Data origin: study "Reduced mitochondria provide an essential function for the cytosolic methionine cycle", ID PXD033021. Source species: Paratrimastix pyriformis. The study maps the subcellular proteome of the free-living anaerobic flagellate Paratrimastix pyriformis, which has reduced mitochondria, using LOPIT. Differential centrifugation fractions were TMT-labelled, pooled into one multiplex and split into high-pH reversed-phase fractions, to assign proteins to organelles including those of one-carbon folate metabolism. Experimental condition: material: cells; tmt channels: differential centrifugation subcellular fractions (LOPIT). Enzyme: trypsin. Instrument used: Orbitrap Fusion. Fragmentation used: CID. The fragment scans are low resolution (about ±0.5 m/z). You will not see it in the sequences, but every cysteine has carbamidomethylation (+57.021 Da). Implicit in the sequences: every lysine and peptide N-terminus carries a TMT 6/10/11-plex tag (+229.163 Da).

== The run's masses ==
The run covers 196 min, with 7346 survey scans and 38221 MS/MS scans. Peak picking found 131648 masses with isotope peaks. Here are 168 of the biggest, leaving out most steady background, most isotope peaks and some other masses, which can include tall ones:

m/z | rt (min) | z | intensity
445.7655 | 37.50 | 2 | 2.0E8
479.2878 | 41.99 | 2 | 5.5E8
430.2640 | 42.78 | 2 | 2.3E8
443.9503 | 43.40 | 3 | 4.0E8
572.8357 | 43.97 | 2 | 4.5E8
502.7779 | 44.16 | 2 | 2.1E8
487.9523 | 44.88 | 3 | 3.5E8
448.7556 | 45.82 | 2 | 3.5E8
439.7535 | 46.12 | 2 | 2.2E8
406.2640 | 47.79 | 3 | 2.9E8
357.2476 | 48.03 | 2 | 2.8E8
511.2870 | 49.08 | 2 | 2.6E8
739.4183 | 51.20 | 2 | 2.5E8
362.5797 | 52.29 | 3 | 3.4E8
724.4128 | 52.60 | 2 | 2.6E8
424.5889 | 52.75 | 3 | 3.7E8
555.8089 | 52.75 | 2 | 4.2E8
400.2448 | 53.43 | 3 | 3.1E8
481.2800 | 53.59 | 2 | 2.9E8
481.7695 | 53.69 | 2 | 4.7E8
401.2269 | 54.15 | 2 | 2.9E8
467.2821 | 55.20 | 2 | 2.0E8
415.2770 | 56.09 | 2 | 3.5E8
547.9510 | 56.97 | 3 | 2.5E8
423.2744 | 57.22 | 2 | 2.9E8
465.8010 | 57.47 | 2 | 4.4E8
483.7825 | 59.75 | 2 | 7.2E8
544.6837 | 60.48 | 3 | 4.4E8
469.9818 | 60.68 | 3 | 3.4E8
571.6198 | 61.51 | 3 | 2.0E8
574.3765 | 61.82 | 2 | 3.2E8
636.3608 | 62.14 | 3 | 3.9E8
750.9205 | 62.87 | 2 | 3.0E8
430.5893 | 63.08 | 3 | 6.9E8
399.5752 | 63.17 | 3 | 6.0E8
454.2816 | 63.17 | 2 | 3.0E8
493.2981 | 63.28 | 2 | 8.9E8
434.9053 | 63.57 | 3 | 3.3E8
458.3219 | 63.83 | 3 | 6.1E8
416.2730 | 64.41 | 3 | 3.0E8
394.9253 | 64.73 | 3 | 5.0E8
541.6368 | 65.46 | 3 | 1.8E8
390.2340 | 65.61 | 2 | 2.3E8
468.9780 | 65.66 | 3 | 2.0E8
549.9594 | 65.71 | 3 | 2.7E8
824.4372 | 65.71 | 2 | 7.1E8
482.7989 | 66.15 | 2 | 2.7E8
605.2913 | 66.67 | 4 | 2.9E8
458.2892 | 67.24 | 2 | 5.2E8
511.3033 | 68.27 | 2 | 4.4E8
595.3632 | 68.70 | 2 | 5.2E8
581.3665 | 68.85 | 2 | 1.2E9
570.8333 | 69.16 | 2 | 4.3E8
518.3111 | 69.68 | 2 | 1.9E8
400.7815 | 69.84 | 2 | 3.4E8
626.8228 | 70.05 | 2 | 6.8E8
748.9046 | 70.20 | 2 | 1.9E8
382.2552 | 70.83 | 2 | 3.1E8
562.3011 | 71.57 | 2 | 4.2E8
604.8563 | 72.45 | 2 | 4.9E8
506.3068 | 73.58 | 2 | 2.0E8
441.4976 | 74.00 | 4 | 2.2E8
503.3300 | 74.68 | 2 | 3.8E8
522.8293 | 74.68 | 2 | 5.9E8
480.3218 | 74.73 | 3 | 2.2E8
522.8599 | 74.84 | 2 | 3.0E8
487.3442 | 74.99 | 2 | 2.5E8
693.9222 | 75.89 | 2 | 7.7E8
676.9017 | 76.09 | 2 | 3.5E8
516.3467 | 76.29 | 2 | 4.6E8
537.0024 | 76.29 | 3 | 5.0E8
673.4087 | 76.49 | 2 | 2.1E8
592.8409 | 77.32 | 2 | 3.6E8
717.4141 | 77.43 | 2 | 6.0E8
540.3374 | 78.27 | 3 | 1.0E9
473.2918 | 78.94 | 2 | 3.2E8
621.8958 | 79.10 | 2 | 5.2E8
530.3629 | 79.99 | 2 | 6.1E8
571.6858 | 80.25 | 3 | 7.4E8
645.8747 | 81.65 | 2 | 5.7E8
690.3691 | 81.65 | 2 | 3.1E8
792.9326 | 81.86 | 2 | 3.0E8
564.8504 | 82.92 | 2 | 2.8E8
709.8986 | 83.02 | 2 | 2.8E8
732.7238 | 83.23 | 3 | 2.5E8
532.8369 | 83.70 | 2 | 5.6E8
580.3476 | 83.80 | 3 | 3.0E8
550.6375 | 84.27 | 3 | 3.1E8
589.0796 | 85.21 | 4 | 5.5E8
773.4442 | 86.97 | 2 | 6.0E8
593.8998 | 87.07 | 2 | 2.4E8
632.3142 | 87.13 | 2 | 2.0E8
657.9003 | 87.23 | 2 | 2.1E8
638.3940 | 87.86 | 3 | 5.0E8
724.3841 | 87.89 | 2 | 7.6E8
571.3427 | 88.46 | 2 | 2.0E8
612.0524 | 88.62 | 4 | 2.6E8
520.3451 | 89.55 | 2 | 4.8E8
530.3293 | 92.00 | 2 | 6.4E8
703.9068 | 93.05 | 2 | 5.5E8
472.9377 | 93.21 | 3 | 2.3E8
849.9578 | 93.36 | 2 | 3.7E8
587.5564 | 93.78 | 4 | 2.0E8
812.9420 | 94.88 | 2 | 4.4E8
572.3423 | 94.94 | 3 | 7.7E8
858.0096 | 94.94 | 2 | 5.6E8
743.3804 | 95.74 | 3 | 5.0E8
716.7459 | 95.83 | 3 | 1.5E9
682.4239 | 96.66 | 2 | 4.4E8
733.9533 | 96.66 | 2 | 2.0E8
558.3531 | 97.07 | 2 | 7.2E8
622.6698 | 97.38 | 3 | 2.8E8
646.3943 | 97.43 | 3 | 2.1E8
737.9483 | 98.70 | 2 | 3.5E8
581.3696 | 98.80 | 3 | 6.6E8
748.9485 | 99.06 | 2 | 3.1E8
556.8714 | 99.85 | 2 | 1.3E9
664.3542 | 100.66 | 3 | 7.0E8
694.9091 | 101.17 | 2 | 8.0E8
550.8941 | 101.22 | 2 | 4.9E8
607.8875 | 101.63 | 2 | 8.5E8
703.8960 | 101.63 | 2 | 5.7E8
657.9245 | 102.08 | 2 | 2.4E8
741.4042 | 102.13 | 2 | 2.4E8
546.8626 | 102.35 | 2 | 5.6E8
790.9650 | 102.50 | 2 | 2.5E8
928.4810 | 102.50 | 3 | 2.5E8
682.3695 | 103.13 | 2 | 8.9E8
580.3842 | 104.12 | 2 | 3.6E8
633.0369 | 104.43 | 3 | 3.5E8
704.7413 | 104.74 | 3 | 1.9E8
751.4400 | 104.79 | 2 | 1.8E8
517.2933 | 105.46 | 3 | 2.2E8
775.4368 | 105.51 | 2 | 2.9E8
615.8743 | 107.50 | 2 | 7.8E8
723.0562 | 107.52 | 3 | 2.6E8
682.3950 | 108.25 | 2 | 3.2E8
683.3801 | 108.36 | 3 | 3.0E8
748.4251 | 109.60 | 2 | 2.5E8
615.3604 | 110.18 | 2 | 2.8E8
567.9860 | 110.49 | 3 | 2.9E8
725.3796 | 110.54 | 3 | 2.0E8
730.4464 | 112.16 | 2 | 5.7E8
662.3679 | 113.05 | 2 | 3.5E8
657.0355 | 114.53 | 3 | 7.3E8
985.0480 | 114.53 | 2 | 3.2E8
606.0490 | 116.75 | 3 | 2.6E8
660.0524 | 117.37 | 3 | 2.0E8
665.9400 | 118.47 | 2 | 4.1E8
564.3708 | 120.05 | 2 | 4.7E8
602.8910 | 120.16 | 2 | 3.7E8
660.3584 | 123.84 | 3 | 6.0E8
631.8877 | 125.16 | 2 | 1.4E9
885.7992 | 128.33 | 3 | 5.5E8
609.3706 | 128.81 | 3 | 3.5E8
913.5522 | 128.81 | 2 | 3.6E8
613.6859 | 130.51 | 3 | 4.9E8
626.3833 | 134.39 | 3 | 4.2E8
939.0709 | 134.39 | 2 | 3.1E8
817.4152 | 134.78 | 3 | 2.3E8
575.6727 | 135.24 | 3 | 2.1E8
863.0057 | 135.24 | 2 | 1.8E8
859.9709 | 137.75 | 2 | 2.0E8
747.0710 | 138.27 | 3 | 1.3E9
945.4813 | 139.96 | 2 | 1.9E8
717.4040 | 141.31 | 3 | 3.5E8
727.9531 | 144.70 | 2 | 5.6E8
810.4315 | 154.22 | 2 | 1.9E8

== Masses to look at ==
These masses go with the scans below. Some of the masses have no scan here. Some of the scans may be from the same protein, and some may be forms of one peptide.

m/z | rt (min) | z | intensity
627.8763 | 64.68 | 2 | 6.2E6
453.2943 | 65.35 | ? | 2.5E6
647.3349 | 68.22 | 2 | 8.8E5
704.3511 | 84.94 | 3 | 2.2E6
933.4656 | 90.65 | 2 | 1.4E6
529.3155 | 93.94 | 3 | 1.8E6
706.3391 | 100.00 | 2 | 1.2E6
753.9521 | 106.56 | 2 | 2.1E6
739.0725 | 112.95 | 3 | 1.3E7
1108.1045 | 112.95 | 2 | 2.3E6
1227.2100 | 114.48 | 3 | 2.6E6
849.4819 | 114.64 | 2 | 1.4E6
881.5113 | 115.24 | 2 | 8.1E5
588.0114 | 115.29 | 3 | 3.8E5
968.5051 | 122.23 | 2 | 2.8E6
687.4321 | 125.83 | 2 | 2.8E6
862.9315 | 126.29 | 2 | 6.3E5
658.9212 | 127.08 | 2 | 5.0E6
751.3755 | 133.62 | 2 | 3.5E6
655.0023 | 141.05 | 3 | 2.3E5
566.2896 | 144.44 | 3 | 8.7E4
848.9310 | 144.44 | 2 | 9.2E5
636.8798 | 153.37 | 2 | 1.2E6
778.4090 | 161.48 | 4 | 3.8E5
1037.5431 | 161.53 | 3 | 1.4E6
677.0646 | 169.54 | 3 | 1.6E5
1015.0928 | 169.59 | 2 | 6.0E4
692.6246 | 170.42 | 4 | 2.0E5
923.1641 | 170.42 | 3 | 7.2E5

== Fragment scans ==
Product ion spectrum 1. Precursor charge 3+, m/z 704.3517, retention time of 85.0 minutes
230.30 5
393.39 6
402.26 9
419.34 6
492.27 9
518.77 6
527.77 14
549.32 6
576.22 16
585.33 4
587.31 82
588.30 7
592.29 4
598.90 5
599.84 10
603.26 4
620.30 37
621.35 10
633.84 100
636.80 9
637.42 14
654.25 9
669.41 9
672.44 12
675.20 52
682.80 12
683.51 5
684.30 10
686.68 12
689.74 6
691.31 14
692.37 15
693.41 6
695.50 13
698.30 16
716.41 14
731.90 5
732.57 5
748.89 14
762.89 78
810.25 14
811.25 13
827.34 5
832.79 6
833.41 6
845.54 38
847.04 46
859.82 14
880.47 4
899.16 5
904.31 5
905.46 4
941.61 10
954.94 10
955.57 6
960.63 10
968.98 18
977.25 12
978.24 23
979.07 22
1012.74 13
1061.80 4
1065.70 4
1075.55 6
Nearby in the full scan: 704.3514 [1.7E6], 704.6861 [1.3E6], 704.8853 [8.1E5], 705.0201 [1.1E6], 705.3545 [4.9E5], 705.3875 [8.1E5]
Assignments: 633.84 b9^2, 587.31 y5, 762.89 b11^2, 847.04 b13^2, 845.54 y7, 620.30 b4, 968.98 b15^2, 576.22 b8^2, 810.25 y14^2, 716.41 y6, 859.82 y15^2, 621.35 b4+i, 492.27 b2, 402.26 y3-NH3, 588.30 y5+i, 1075.55 y9, 549.32 b3, 393.39 b1, 518.77 b7^2, 419.34 y3, 827.34 y7-H2O, 880.47 b6
Proposed peptides:
  YVGAPYRDDEEPAPFR (secure, 99%)

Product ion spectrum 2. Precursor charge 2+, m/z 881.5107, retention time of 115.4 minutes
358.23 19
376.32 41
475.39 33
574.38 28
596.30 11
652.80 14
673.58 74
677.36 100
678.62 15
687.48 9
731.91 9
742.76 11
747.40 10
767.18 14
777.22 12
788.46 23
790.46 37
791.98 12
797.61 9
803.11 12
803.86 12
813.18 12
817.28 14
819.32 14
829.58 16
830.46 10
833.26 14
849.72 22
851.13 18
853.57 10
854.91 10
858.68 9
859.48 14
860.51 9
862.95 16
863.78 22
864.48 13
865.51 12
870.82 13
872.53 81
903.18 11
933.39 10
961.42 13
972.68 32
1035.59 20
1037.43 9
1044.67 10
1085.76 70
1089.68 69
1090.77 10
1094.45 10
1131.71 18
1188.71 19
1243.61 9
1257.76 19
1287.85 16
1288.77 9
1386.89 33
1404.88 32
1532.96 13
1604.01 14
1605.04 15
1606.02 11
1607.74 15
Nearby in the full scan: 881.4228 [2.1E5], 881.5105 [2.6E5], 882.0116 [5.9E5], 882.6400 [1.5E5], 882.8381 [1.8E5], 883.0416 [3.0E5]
Assignments: 677.36 b4, 872.53 parent-H2O^2, 673.58 y4, 1085.76 y8, 1089.68 b8, 376.32 y1, 790.46 b5, 475.39 y2, 1386.89 b11, 1404.88 y11, 972.68 y7, 574.38 y3, 788.46 y5, 358.23 b1, 1188.71 b9, 1257.76 y10, 1287.85 b10, 859.48 b6-H2O, 1090.77 b8+i, 1288.77 b10+i
Proposed peptides:
  QFGDLSPDVVVK (secure, 99%)

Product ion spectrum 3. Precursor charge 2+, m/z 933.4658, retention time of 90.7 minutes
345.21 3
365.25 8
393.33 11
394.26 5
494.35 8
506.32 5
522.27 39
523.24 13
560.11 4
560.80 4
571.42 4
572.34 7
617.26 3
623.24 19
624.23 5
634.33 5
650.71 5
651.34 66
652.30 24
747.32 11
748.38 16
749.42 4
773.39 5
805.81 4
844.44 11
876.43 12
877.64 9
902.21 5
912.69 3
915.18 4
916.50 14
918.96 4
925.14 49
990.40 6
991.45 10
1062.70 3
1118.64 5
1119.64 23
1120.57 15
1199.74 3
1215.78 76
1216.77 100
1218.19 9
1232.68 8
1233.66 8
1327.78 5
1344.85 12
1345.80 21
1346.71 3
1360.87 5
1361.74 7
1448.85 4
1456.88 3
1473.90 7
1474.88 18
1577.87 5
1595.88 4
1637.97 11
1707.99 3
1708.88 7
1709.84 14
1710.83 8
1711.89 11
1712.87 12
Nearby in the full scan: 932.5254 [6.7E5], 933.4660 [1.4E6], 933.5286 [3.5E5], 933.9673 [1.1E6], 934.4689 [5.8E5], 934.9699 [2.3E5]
Assignments: 1215.78 y11, 651.34 b3, 522.27 b2, 652.30 b3+i, 1119.64 b8, 623.24 a3, 748.38 b4, 1120.57 b8+i, 523.24 b2+i, 1344.85 y12, 876.43 b6 or y7, 747.32 y6, 393.33 b1, 494.35 a2, 1232.68 b9, 365.25 a1, 1473.90 y13, 1360.87 b10, 634.33 y5, 1327.78 y12-NH3, 506.32 y4, 1577.87 b12-NH3, 1118.64 y10, 749.42 b4+i, 617.26 y5-NH3
Proposed peptides:
  YEEPGANEIQSFPR (secure, 99%)

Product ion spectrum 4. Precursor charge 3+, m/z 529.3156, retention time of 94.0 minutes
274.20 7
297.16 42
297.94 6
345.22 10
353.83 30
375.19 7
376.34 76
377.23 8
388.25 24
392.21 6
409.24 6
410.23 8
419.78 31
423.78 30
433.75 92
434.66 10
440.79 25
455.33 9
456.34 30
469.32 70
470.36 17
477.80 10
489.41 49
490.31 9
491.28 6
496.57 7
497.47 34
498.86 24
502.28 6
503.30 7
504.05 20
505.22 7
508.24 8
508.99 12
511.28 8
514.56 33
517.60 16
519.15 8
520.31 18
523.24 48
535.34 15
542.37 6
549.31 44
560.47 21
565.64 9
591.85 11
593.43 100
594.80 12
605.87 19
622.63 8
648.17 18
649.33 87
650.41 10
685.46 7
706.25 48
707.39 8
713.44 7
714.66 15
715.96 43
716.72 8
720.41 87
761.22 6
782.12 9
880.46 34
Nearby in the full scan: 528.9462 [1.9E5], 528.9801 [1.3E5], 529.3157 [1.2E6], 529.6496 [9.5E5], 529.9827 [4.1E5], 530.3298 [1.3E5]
Assignments: 593.43 b3, 433.75 b5^2, 649.33 y3, 720.41 y4, 376.34 y1, 469.32 b6^2, 489.41 y2, 523.24 parent-H2O^3, 549.31 b7^2, 297.16 b3^2, 880.46 y5, 497.47 y6^2, 456.34 b2, 353.83 b4^2, 440.79 y5^2, 605.87 b8^2, 650.41 y3+i, 490.31 y2+i, 377.23 y1+i, 622.63 y8^2
Proposed peptides:
  ILHLCACLK (secure, 99%)

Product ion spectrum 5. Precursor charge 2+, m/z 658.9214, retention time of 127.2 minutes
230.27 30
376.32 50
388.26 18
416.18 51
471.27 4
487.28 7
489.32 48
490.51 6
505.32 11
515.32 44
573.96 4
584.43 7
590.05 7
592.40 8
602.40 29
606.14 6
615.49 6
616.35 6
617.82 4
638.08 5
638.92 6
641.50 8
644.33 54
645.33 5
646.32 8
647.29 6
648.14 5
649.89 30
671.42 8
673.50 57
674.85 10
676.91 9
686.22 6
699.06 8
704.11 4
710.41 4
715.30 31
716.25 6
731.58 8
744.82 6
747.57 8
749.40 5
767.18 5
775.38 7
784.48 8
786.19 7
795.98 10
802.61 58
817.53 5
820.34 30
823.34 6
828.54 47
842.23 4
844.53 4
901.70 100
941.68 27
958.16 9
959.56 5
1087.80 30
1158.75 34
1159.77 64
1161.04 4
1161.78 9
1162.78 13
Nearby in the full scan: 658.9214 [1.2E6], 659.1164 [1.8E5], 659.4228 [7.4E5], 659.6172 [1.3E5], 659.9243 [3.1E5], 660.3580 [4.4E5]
Assignments: 901.70 y6, 802.61 y5, 673.50 y4, 644.33 b3, 416.18 b1, 376.32 y1, 489.32 y2, 828.54 b5, 515.32 b2, 715.30 b4, 649.89 parent-H2O^2, 602.40 y3, 941.68 b6, 388.26 a1, 784.48 y5-H2O, 487.28 a2, 584.43 y3-H2O, 490.51 y2+i, 616.35 a3, 716.25 b4+i, 645.33 b3+i, 471.27 y2-H2O
Proposed peptides:
  WVEALLK (secure, 99%)

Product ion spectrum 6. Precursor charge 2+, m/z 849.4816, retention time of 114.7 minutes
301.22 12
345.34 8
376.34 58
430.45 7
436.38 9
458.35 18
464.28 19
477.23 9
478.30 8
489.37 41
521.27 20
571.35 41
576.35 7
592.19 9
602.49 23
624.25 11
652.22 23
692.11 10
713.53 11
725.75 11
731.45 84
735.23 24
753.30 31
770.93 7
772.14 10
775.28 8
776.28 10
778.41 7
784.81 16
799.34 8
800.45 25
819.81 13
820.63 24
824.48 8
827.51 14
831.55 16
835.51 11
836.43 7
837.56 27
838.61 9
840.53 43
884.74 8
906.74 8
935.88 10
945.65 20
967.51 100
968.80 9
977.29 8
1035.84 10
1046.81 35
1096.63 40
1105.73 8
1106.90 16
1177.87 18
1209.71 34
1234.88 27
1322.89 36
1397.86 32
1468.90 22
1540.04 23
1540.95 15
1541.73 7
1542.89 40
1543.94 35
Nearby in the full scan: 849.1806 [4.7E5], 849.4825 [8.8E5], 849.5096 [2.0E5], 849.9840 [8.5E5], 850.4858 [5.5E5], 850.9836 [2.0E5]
Assignments: 967.51 b7, 731.45 y4, 376.34 y1, 840.53 parent-H2O^2, 489.37 y2, 1096.63 b8, 1322.89 b10, 1046.81 y7, 1209.71 b9, 1397.86 y10, 753.30 b5, 1234.88 y9, 602.49 y3, 652.22 b4, 945.65 y6, 521.27 b3, 464.28 b2, 1177.87 y8, 301.22 b1, 624.25 a4, 713.53 y4-H2O, 436.38 a2, 824.48 a6
Proposed peptides:
  AYGMTVDEIIK (secure, 99%)

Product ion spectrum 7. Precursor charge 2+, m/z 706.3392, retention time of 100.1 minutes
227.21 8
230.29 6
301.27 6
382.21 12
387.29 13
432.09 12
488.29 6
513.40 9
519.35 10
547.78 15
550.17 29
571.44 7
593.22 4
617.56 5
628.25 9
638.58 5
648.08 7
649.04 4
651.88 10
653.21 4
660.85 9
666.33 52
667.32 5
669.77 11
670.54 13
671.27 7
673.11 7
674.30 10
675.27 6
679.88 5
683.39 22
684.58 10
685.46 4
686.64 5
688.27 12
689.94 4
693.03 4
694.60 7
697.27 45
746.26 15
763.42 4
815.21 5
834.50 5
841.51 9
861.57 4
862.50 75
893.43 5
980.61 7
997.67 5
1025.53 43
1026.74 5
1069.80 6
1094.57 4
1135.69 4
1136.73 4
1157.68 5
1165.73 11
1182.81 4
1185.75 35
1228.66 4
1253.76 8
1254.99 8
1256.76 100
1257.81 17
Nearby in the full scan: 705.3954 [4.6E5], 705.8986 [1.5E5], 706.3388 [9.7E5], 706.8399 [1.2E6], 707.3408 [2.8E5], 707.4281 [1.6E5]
Assignments: 1256.76 b9, 862.50 b6, 666.33 b4, 697.27 parent-H2O^2, 1025.53 b7, 1185.75 b8, 550.17 y4, 1257.81 b9+i, 746.26 y6, 387.29 y3, 432.09 b2, 519.35 b3, 227.21 y2, 980.61 y8, 301.27 b1, 667.32 b4+i, 1157.68 a8, 834.50 a6, 893.43 y7, 1228.66 a9, 763.42 b5
Proposed peptides:
  AMSFPVYCAH (secure, 99%)

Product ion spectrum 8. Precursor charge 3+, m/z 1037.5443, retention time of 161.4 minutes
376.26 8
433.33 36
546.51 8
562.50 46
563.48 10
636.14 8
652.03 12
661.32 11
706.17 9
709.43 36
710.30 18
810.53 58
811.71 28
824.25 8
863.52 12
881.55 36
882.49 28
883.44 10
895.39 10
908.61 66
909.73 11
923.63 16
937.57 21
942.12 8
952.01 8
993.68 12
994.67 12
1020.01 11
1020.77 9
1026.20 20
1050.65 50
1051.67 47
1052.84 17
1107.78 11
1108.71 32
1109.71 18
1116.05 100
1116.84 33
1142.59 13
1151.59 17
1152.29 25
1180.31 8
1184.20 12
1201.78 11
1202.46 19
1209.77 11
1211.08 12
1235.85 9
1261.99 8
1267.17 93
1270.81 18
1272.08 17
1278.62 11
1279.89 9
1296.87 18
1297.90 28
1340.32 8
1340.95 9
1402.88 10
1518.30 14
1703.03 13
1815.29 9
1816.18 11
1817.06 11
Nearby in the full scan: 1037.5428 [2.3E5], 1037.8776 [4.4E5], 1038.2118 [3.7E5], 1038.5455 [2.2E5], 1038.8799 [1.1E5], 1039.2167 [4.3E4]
Assignments: 1116.05 b19^2, 810.53 y5, 1050.65 b8, 562.50 y3, 433.33 y2, 881.55 y6, 709.43 y4, 1108.71 y8, 1297.90 y22^2, 811.71 y5+i, 937.57 b7, 710.30 y4+i, 1270.81 b10, 1296.87 y10, 1109.71 y8+i, 994.67 y7, 863.52 y6-H2O, 1201.78 b21^2, 1107.78 b9, 1209.77 y9, 661.32 b5, 563.48 y3+i, 376.26 y1
Proposed peptides:
  VTSGSYLIGYMDGQLSTNLATFEGK (secure, 99%)

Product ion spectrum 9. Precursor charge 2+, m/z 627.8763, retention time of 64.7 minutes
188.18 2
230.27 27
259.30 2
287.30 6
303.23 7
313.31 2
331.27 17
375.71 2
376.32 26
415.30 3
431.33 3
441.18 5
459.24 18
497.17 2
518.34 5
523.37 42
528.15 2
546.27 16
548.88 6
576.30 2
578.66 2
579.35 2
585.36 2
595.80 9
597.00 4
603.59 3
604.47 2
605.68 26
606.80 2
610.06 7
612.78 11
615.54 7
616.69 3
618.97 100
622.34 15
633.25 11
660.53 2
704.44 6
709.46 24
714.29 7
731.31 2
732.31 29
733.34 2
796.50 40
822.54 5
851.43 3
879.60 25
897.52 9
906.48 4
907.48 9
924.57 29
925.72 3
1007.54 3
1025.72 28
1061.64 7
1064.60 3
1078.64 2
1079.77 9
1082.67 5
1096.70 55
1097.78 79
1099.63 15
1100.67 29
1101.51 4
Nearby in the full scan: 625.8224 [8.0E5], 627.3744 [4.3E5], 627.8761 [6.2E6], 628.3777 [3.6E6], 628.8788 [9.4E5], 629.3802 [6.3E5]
Assignments: 618.97 parent-H2O^2, 523.37 y2, 796.50 y5, 924.57 y6, 732.31 b5, 376.32 y1, 879.60 b6, 709.46 y4, 459.24 b2, 331.27 b1, 546.27 b3, 622.34 y3, 633.25 b4, 907.48 y6-NH3, 303.23 a1, 704.44 a5, 518.34 a3, 906.48 y6-H2O, 431.33 a2, 925.72 y6+i, 733.34 b5+i
Proposed peptides:
  TQSSVFK (secure, 99%)

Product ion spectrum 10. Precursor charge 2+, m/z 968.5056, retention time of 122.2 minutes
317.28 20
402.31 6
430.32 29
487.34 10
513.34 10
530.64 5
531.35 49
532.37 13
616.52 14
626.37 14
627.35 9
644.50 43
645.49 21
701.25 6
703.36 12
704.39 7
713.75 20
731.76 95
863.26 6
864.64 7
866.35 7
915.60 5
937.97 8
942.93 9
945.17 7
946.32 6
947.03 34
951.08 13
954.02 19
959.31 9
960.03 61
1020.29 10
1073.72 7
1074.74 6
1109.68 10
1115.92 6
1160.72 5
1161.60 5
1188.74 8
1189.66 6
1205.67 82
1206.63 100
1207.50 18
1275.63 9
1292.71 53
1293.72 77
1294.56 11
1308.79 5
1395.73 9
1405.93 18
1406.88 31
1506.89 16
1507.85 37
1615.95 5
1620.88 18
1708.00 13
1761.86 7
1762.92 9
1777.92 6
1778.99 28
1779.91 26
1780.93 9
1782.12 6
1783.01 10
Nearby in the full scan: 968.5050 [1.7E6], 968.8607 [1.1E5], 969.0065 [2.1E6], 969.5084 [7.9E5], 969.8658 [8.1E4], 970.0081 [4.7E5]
Assignments: 731.76 b5, 1205.67 y11, 1292.71 y12, 531.35 b3, 644.50 b4, 430.32 b2, 645.49 b4+i, 317.28 b1, 1405.93 y13, 1506.89 y14, 616.52 a4, 626.37 b4-H2O, 532.37 b3+i, 703.36 y13^2 or a5, 513.34 b3-H2O, 1275.63 y12-NH3, 1762.92 b15+i, 1188.74 y11-NH3, 1073.72 b9, 1761.86 b15, 402.31 a2, 1074.74 b9+i, 1189.66 y11-NH3+i, 915.60 b7, 1160.72 b10
Proposed peptides:
  SLTLSPSGTSFSGYFR (secure, 99%)

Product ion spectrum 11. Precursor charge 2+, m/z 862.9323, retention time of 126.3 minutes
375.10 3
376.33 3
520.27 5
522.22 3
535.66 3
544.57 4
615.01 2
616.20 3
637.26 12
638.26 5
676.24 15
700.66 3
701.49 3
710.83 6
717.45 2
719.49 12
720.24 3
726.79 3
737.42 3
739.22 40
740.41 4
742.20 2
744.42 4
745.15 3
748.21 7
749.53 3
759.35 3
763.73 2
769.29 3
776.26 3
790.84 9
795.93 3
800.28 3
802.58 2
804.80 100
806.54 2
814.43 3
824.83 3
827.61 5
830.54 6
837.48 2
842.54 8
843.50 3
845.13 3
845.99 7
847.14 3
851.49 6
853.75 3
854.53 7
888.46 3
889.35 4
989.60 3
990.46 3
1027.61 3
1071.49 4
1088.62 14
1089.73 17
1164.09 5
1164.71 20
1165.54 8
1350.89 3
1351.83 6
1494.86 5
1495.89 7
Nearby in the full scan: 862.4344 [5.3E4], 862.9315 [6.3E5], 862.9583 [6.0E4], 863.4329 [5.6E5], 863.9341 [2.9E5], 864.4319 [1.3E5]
Assignments: 1088.62 b9, 637.26 y6, 638.26 y6+i, 1494.86 b13, 744.42 b5, 1071.49 b9-NH3, 989.60 b8, 1350.89 b11, 888.46 b7, 522.22 y5, 375.10 y4, 837.48 y8
Proposed peptides:
  EGAQEGSTVDFSGIV (probable, 90%)

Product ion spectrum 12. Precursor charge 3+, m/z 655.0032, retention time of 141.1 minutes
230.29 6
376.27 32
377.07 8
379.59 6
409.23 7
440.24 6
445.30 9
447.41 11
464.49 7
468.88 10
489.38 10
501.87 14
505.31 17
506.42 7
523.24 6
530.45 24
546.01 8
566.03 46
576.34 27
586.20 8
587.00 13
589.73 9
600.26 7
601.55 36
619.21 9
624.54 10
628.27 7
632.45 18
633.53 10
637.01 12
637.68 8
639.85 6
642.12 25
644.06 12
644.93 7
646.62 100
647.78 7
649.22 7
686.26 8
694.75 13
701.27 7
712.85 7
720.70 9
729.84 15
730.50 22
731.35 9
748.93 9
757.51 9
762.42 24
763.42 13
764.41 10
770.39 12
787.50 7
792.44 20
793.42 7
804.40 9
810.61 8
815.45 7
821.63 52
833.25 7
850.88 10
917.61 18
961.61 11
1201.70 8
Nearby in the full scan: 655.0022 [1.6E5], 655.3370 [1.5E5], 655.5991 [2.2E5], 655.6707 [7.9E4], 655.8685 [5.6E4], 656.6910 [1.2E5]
Assignments: 566.03 b9^2, 601.55 b10^2, 576.34 y5, 530.45 b8^2, 762.42 y6, 792.44 b5, 632.45 b4, 505.31 y4, 729.84 b12^2, 694.75 b11^2, 763.42 y6+i, 961.61 y9, 633.53 b4+i, 445.30 b6^2, 1201.70 b10, 586.20 y11^2, 793.42 b5+i, 649.22 parent-H2O^3, 506.42 y4+i
Proposed peptides:
  SALMCPLGAAWACLGR (probable, 90%)

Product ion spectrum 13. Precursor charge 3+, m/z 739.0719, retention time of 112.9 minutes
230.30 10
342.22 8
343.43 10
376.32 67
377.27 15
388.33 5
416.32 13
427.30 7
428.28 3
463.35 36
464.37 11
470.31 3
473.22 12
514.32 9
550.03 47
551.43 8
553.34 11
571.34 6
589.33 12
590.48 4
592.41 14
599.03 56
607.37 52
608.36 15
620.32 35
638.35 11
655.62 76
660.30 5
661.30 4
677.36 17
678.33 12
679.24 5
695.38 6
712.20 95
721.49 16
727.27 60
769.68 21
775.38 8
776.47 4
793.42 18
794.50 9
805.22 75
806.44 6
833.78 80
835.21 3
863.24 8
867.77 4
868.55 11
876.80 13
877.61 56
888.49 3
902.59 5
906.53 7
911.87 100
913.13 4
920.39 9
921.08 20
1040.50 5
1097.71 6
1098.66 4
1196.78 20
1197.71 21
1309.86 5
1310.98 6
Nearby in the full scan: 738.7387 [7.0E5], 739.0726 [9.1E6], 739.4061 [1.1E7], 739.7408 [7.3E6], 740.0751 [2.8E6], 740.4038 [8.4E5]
Assignments: 712.20 b10^2, 833.78 b13^2, 655.62 b9^2, 805.22 b12^2, 376.32 y1, 599.03 b8^2, 607.37 y4, 463.35 y2, 769.68 b11^2, 1196.78 b8, 793.42 y6, 721.49 a4, 377.27 y1+i, 608.36 y4+i, 876.80 b14^2, 589.33 y4-H2O, 464.37 y2+i, 920.39 b15^2, 794.50 y6+i, 775.38 y6-H2O, 906.53 y7, 1097.71 b7, 1309.86 b9, 1040.50 b6, 590.48 y4-H2O+i, 1098.66 b7+i, 888.49 y7-H2O
Proposed peptides:
  VQEYQYGVLIDAGSSK (secure, 99%)

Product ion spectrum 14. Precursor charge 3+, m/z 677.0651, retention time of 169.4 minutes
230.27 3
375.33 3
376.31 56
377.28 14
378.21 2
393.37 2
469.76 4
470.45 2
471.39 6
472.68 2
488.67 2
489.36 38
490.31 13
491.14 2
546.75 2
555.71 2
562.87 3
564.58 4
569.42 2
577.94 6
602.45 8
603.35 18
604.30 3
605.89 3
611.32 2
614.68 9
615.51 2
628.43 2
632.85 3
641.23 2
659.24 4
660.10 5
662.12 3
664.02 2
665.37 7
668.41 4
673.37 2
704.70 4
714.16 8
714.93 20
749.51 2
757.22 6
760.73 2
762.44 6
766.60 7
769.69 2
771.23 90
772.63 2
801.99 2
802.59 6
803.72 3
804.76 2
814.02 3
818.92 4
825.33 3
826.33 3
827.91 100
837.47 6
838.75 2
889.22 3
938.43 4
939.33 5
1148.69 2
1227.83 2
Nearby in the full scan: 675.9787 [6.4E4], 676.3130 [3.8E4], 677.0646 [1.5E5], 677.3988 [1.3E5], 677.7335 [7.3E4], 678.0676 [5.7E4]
Compared with scan 5, this peptide measures about 712.35 Da heavier. Recurring here: that scan's y1, y2, y3 and y5.
Assignments: 827.91 b12^2, 771.23 b11^2, 376.31 y1, 489.36 y2, 603.35 b3, 377.28 y1+i, 614.68 b8^2, 714.16 y10^2, 602.45 y3, 471.39 y2-H2O, 802.59 y5, 837.47 b5, 938.43 b6, 469.76 b6^2, 604.30 b3+i, 803.72 y5+i, 393.37 b1
Proposed peptides:
  YPLYATW(kyn)VEALLK (probable, 85%)

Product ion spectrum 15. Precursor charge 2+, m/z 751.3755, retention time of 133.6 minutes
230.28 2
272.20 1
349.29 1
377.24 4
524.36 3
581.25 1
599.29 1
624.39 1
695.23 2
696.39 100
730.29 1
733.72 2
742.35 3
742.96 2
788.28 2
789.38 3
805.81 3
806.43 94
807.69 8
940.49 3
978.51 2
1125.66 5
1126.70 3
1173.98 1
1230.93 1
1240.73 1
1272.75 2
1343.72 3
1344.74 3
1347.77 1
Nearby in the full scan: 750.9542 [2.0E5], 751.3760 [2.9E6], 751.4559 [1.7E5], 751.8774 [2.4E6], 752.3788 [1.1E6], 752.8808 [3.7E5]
Assignments: 696.39 b4, 806.43 y6, 1125.66 y9, 377.24 b1, 940.49 b6, 742.35 parent-H2O^2, 789.38 y6-NH3, 524.36 b2, 978.51 y8, 349.29 a1, 1240.73 b8
Proposed peptides:
  FFGDPFWNSR (secure, 99%)

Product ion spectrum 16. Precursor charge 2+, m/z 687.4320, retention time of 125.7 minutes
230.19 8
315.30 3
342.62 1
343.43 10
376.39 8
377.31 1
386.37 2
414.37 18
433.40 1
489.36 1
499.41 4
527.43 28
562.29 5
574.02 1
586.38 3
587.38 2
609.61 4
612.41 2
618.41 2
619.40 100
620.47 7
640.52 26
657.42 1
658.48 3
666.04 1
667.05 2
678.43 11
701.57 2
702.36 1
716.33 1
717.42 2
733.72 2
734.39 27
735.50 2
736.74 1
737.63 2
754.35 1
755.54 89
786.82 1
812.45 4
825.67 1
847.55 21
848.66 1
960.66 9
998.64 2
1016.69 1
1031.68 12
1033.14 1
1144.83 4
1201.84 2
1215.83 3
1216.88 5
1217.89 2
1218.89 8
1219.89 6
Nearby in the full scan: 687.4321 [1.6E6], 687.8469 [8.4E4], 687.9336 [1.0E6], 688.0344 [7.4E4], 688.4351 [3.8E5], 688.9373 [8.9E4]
Assignments: 619.40 y3, 755.54 b5, 527.43 b3, 734.39 y4, 640.52 b4, 847.55 y5, 414.37 b2, 1031.68 y7, 678.43 parent-H2O^2, 343.43 b1, 960.66 y6, 376.39 y1, 620.47 y3+i, 562.29 y2, 812.45 b6, 499.41 a3, 315.30 a1, 998.64 b7, 737.63 b5-H2O, 735.50 y4+i, 848.66 y5+i, 377.31 y1+i
Proposed peptides:
  LAILN(deam)GWK (secure, 99%)

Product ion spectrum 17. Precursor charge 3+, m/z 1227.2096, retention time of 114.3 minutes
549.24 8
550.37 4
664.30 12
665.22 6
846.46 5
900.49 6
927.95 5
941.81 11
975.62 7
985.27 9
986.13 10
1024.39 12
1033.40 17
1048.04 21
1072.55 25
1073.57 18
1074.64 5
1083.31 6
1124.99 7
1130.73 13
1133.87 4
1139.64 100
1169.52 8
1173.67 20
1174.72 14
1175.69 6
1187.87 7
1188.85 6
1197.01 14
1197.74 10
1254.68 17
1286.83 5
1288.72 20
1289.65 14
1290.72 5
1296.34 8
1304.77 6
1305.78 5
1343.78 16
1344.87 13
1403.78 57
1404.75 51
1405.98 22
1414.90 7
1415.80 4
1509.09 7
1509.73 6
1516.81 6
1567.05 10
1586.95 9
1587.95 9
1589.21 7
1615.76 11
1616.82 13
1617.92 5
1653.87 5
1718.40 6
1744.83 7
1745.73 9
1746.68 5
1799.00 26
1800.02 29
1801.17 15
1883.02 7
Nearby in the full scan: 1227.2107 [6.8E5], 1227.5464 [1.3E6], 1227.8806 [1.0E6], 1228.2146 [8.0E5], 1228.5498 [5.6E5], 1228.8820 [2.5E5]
Assignments: 1403.78 b10, 1404.75 b10+i, 1800.02 y18+i, 1799.00 y18, 1072.55 y10, 1288.72 b9, 1173.67 y11 or b8, 1073.57 y10+i, 1033.40 y20^2, 1343.78 y13, 1289.65 b9+i, 1197.01 y23^2, 1344.87 y13+i, 1616.82 b12+i, 664.30 b4, 941.81 b14^2, 1615.76 b12, 1197.74 b20^2, 1586.95 y16, 1587.95 y16+i, 1414.90 y14, 1744.83 b13, 975.62 y9, 1304.77 b22^2, 665.22 b4+i, 846.46 y8, 1286.83 y12, 1415.80 y14+i, 1133.87 b18^2
Proposed peptides:
  FGDDFYAQDDPDEHPDATAGLTPEEAAAEEAR (secure, 99%)

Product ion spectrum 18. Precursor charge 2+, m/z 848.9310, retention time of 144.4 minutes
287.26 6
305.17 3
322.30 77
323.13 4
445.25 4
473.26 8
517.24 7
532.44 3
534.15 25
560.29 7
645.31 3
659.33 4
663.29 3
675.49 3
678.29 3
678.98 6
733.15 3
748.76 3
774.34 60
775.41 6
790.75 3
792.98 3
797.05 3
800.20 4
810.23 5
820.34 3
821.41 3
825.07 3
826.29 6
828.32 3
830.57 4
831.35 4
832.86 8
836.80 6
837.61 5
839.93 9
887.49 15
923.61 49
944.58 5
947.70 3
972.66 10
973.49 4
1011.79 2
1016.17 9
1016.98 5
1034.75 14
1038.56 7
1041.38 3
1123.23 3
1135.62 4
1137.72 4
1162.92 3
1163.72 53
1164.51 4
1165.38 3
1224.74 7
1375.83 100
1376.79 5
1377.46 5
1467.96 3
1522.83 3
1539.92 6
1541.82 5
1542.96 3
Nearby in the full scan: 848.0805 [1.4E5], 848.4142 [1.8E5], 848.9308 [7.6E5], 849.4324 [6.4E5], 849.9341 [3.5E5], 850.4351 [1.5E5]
Assignments: 1375.83 b10, 322.30 y2, 774.34 b5, 1163.72 b8, 923.61 y7, 534.15 y4, 887.49 b6, 1034.75 b7, 839.93 parent-H2O^2, 473.26 b2, 1038.56 y8, 517.24 y4-NH3, 1224.74 y10, 560.29 b3, 775.41 b5+i, 287.26 b1, 1376.79 b10+i, 659.33 b4, 445.25 a2, 1135.62 a8, 1137.72 y9, 1522.83 b11, 532.44 a3, 645.31 y5-H2O, 305.17 y2-NH3, 663.29 y5
Proposed peptides:
  GWSVDLFEPDFR (secure, 99%)

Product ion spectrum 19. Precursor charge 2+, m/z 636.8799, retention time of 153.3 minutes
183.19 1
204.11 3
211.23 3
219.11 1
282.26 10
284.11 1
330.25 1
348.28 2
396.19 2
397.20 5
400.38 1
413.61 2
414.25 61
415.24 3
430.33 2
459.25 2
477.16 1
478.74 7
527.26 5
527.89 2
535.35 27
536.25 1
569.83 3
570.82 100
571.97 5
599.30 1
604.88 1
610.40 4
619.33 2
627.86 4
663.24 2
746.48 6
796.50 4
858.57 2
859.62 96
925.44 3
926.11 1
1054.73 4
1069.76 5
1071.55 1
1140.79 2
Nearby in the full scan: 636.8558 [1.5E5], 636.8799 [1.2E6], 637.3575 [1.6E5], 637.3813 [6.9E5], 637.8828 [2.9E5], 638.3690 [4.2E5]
Assignments: 859.62 y8 or b6, 414.25 y4 or b2, 746.48 b5, 1069.76 b8, 527.26 y5, 627.86 parent-H2O^2, 204.11 y2
Proposed peptides:
  LAANFLPLAN (secure, 99%)

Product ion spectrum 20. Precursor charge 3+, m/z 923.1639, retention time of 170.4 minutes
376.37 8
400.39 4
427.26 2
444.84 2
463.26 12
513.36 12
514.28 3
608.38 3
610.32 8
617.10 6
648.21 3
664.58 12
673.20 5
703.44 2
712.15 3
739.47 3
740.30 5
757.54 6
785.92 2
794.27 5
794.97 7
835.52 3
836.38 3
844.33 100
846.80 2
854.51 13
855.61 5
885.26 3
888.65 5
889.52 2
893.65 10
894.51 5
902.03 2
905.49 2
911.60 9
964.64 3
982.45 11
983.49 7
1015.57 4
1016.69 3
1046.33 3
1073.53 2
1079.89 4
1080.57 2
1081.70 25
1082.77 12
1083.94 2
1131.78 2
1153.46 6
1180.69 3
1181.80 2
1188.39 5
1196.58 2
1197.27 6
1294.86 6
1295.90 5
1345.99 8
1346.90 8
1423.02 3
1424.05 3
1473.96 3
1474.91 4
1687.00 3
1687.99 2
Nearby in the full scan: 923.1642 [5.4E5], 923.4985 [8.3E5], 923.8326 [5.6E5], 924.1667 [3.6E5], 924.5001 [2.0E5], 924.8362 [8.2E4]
Assignments: 844.33 b13^2, 1081.70 y7, 854.51 y5, 1082.77 y7+i, 463.26 y2, 664.58 b10-H2O^2, 513.36 b3, 982.45 y6, 893.65 b14^2, 376.37 y1, 1346.90 b10+i, 1345.99 b10, 983.49 y6+i, 1294.86 y9, 757.54 b5, 1295.90 y9+i, 855.61 y5+i, 888.65 b6, 400.39 b2, 1180.69 y8, 1473.96 b11, 964.64 y6-H2O, 514.28 b3+i, 712.15 y10^2, 1687.00 b13, 889.52 b6+i, 1687.99 b13+i, 1131.78 b8, 1181.80 y8+i
Proposed peptides:
  AVLPFMQDTIQNVVQDEFSK (secure, 99%)

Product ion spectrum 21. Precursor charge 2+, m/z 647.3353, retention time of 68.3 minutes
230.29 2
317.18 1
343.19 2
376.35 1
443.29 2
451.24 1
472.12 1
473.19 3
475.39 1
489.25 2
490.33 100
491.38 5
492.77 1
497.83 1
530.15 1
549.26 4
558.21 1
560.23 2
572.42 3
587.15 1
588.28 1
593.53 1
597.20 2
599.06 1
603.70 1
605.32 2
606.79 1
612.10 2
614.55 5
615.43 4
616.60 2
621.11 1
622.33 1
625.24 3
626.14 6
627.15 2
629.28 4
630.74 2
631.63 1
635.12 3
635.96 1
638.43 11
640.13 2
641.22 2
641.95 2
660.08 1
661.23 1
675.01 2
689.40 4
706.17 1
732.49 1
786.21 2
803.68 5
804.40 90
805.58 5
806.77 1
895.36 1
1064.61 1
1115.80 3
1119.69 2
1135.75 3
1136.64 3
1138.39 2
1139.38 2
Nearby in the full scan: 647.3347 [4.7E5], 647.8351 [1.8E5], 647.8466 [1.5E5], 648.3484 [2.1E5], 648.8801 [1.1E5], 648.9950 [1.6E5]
Assignments: 490.33 y4, 804.40 b6, 638.43 parent-H2O^2, 805.58 b6+i, 491.38 y4+i, 689.40 b5, 473.19 y4-NH3, 605.32 y5, 1119.69 b9
Proposed peptides:
  STAAEDPFAR (secure, 99%)

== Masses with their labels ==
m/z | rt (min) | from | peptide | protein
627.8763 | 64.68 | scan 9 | TQSSVFK | Ectonucleoside triphosphate diphosphohydrolase 3 (A0ABQ8U6D5)
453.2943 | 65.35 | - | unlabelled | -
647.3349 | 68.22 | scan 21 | STAAEDPFAR | Uncharacterized protein (A0ABQ8UAY8)
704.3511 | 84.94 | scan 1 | YVGAPYRDDEEPAPFR | Krr family protein (A0ABQ8UUD5)
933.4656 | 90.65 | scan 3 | YEEPGANEIQSFPR | Krr family protein (A0ABQ8UUD5)
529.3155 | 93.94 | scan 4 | ILHLCACLK | Uncharacterized protein (A0ABQ8UJJ0)
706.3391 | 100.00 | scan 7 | AMSFPVYCAH | Glycerol-3-phosphate acyltransferase 9 (A0ABQ8UEY5)
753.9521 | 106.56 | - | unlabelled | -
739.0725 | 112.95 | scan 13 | VQEYQYGVLIDAGSSK | Ectonucleoside triphosphate diphosphohydrolase 3 (A0ABQ8U6D5)
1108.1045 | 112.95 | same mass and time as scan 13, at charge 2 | VQEYQYGVLIDAGSSK | Ectonucleoside triphosphate diphosphohydrolase 3 (A0ABQ8U6D5)
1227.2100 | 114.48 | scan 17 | FGDDFYAQDDPDEHPDATAGLTPEEAAAEEAR | Krr family protein (A0ABQ8UUD5)
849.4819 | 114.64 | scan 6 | AYGMTVDEIIK | Krr family protein (A0ABQ8UUD5)
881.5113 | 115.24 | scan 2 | QFGDLSPDVVVK | Uncharacterized protein (A0ABQ8UAY8)
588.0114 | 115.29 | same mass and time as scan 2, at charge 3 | QFGDLSPDVVVK | Uncharacterized protein (A0ABQ8UAY8)
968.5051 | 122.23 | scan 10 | SLTLSPSGTSFSGYFR | Ectonucleoside triphosphate diphosphohydrolase 3 (A0ABQ8U6D5)
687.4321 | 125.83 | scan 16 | LAILN(deam)GWK | Uncharacterized protein (A0ABQ8UJJ0)
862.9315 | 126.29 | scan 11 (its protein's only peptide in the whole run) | EGAQEGSTVDFSGIV | Uncharacterized protein (A0ABQ8UTF4) (rests on one peptide)
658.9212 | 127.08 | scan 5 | WVEALLK | Ectonucleoside triphosphate diphosphohydrolase 3 (A0ABQ8U6D5)
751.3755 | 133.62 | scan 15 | FFGDPFWNSR | Glycerol-3-phosphate acyltransferase 9 (A0ABQ8UEY5)
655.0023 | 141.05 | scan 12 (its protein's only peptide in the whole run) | SALMCPLGAAWACLGR | Chs5-Arf1p-binding protein BUD7/BCH1 (A0ABQ8UGX9) (rests on one peptide)
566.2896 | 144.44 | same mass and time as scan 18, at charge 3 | GWSVDLFEPDFR | Uncharacterized protein (A0ABQ8UJJ0)
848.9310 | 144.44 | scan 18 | GWSVDLFEPDFR | Uncharacterized protein (A0ABQ8UJJ0)
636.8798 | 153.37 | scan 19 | LAANFLPLAN | Uncharacterized protein (A0ABQ8UJJ0)
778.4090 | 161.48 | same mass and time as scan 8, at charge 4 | VTSGSYLIGYMDGQLSTNLATFEGK | Ectonucleoside triphosphate diphosphohydrolase 3 (A0ABQ8U6D5)
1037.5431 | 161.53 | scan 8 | VTSGSYLIGYMDGQLSTNLATFEGK | Ectonucleoside triphosphate diphosphohydrolase 3 (A0ABQ8U6D5)
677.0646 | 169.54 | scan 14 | YPLYATW(kyn)VEALLK | Ectonucleoside triphosphate diphosphohydrolase 3 (A0ABQ8U6D5)
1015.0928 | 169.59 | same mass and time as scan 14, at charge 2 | YPLYATW(kyn)VEALLK | Ectonucleoside triphosphate diphosphohydrolase 3 (A0ABQ8U6D5)
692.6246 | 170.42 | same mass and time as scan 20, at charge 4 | AVLPFMQDTIQNVVQDEFSK | Glycerol-3-phosphate acyltransferase 9 (A0ABQ8UEY5)
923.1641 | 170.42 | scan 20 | AVLPFMQDTIQNVVQDEFSK | Glycerol-3-phosphate acyltransferase 9 (A0ABQ8UEY5)

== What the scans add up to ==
- Scans 1, 3, 6 and 17: 4 peptides of Krr family protein (PAPYR_2613, A0ABQ8UUD5). These scans cover residues 375-388, 478-509, 607-617 and 631-646 of its 710 residues.
- Scans 2 and 21: 2 peptides of Uncharacterized protein (PAPYR_9015, A0ABQ8UAY8). These scans cover residues 125-136 and 230-239 of its 2053 residues.
- Scans 4, 16, 18 and 19: 4 peptides of Uncharacterized protein (PAPYR_4690, A0ABQ8UJJ0). These scans cover residues 133-144, 285-293, 349-358 and 623-630 of its 694 residues.
- Scans 5, 8, 9, 10, 13 and 14: 6 peptides of Ectonucleoside triphosphate diphosphohydrolase 3 (PAPYR_10223, A0ABQ8U6D5). These scans cover residues 17-39, 368-380, 453-477 and 491-506 of its 716 residues.
- Scans 7, 15 and 20: 3 peptides of Glycerol-3-phosphate acyltransferase 9 (PAPYR_8610, A0ABQ8UEY5). These scans cover residues 58-77 and 289-308 of its 591 residues.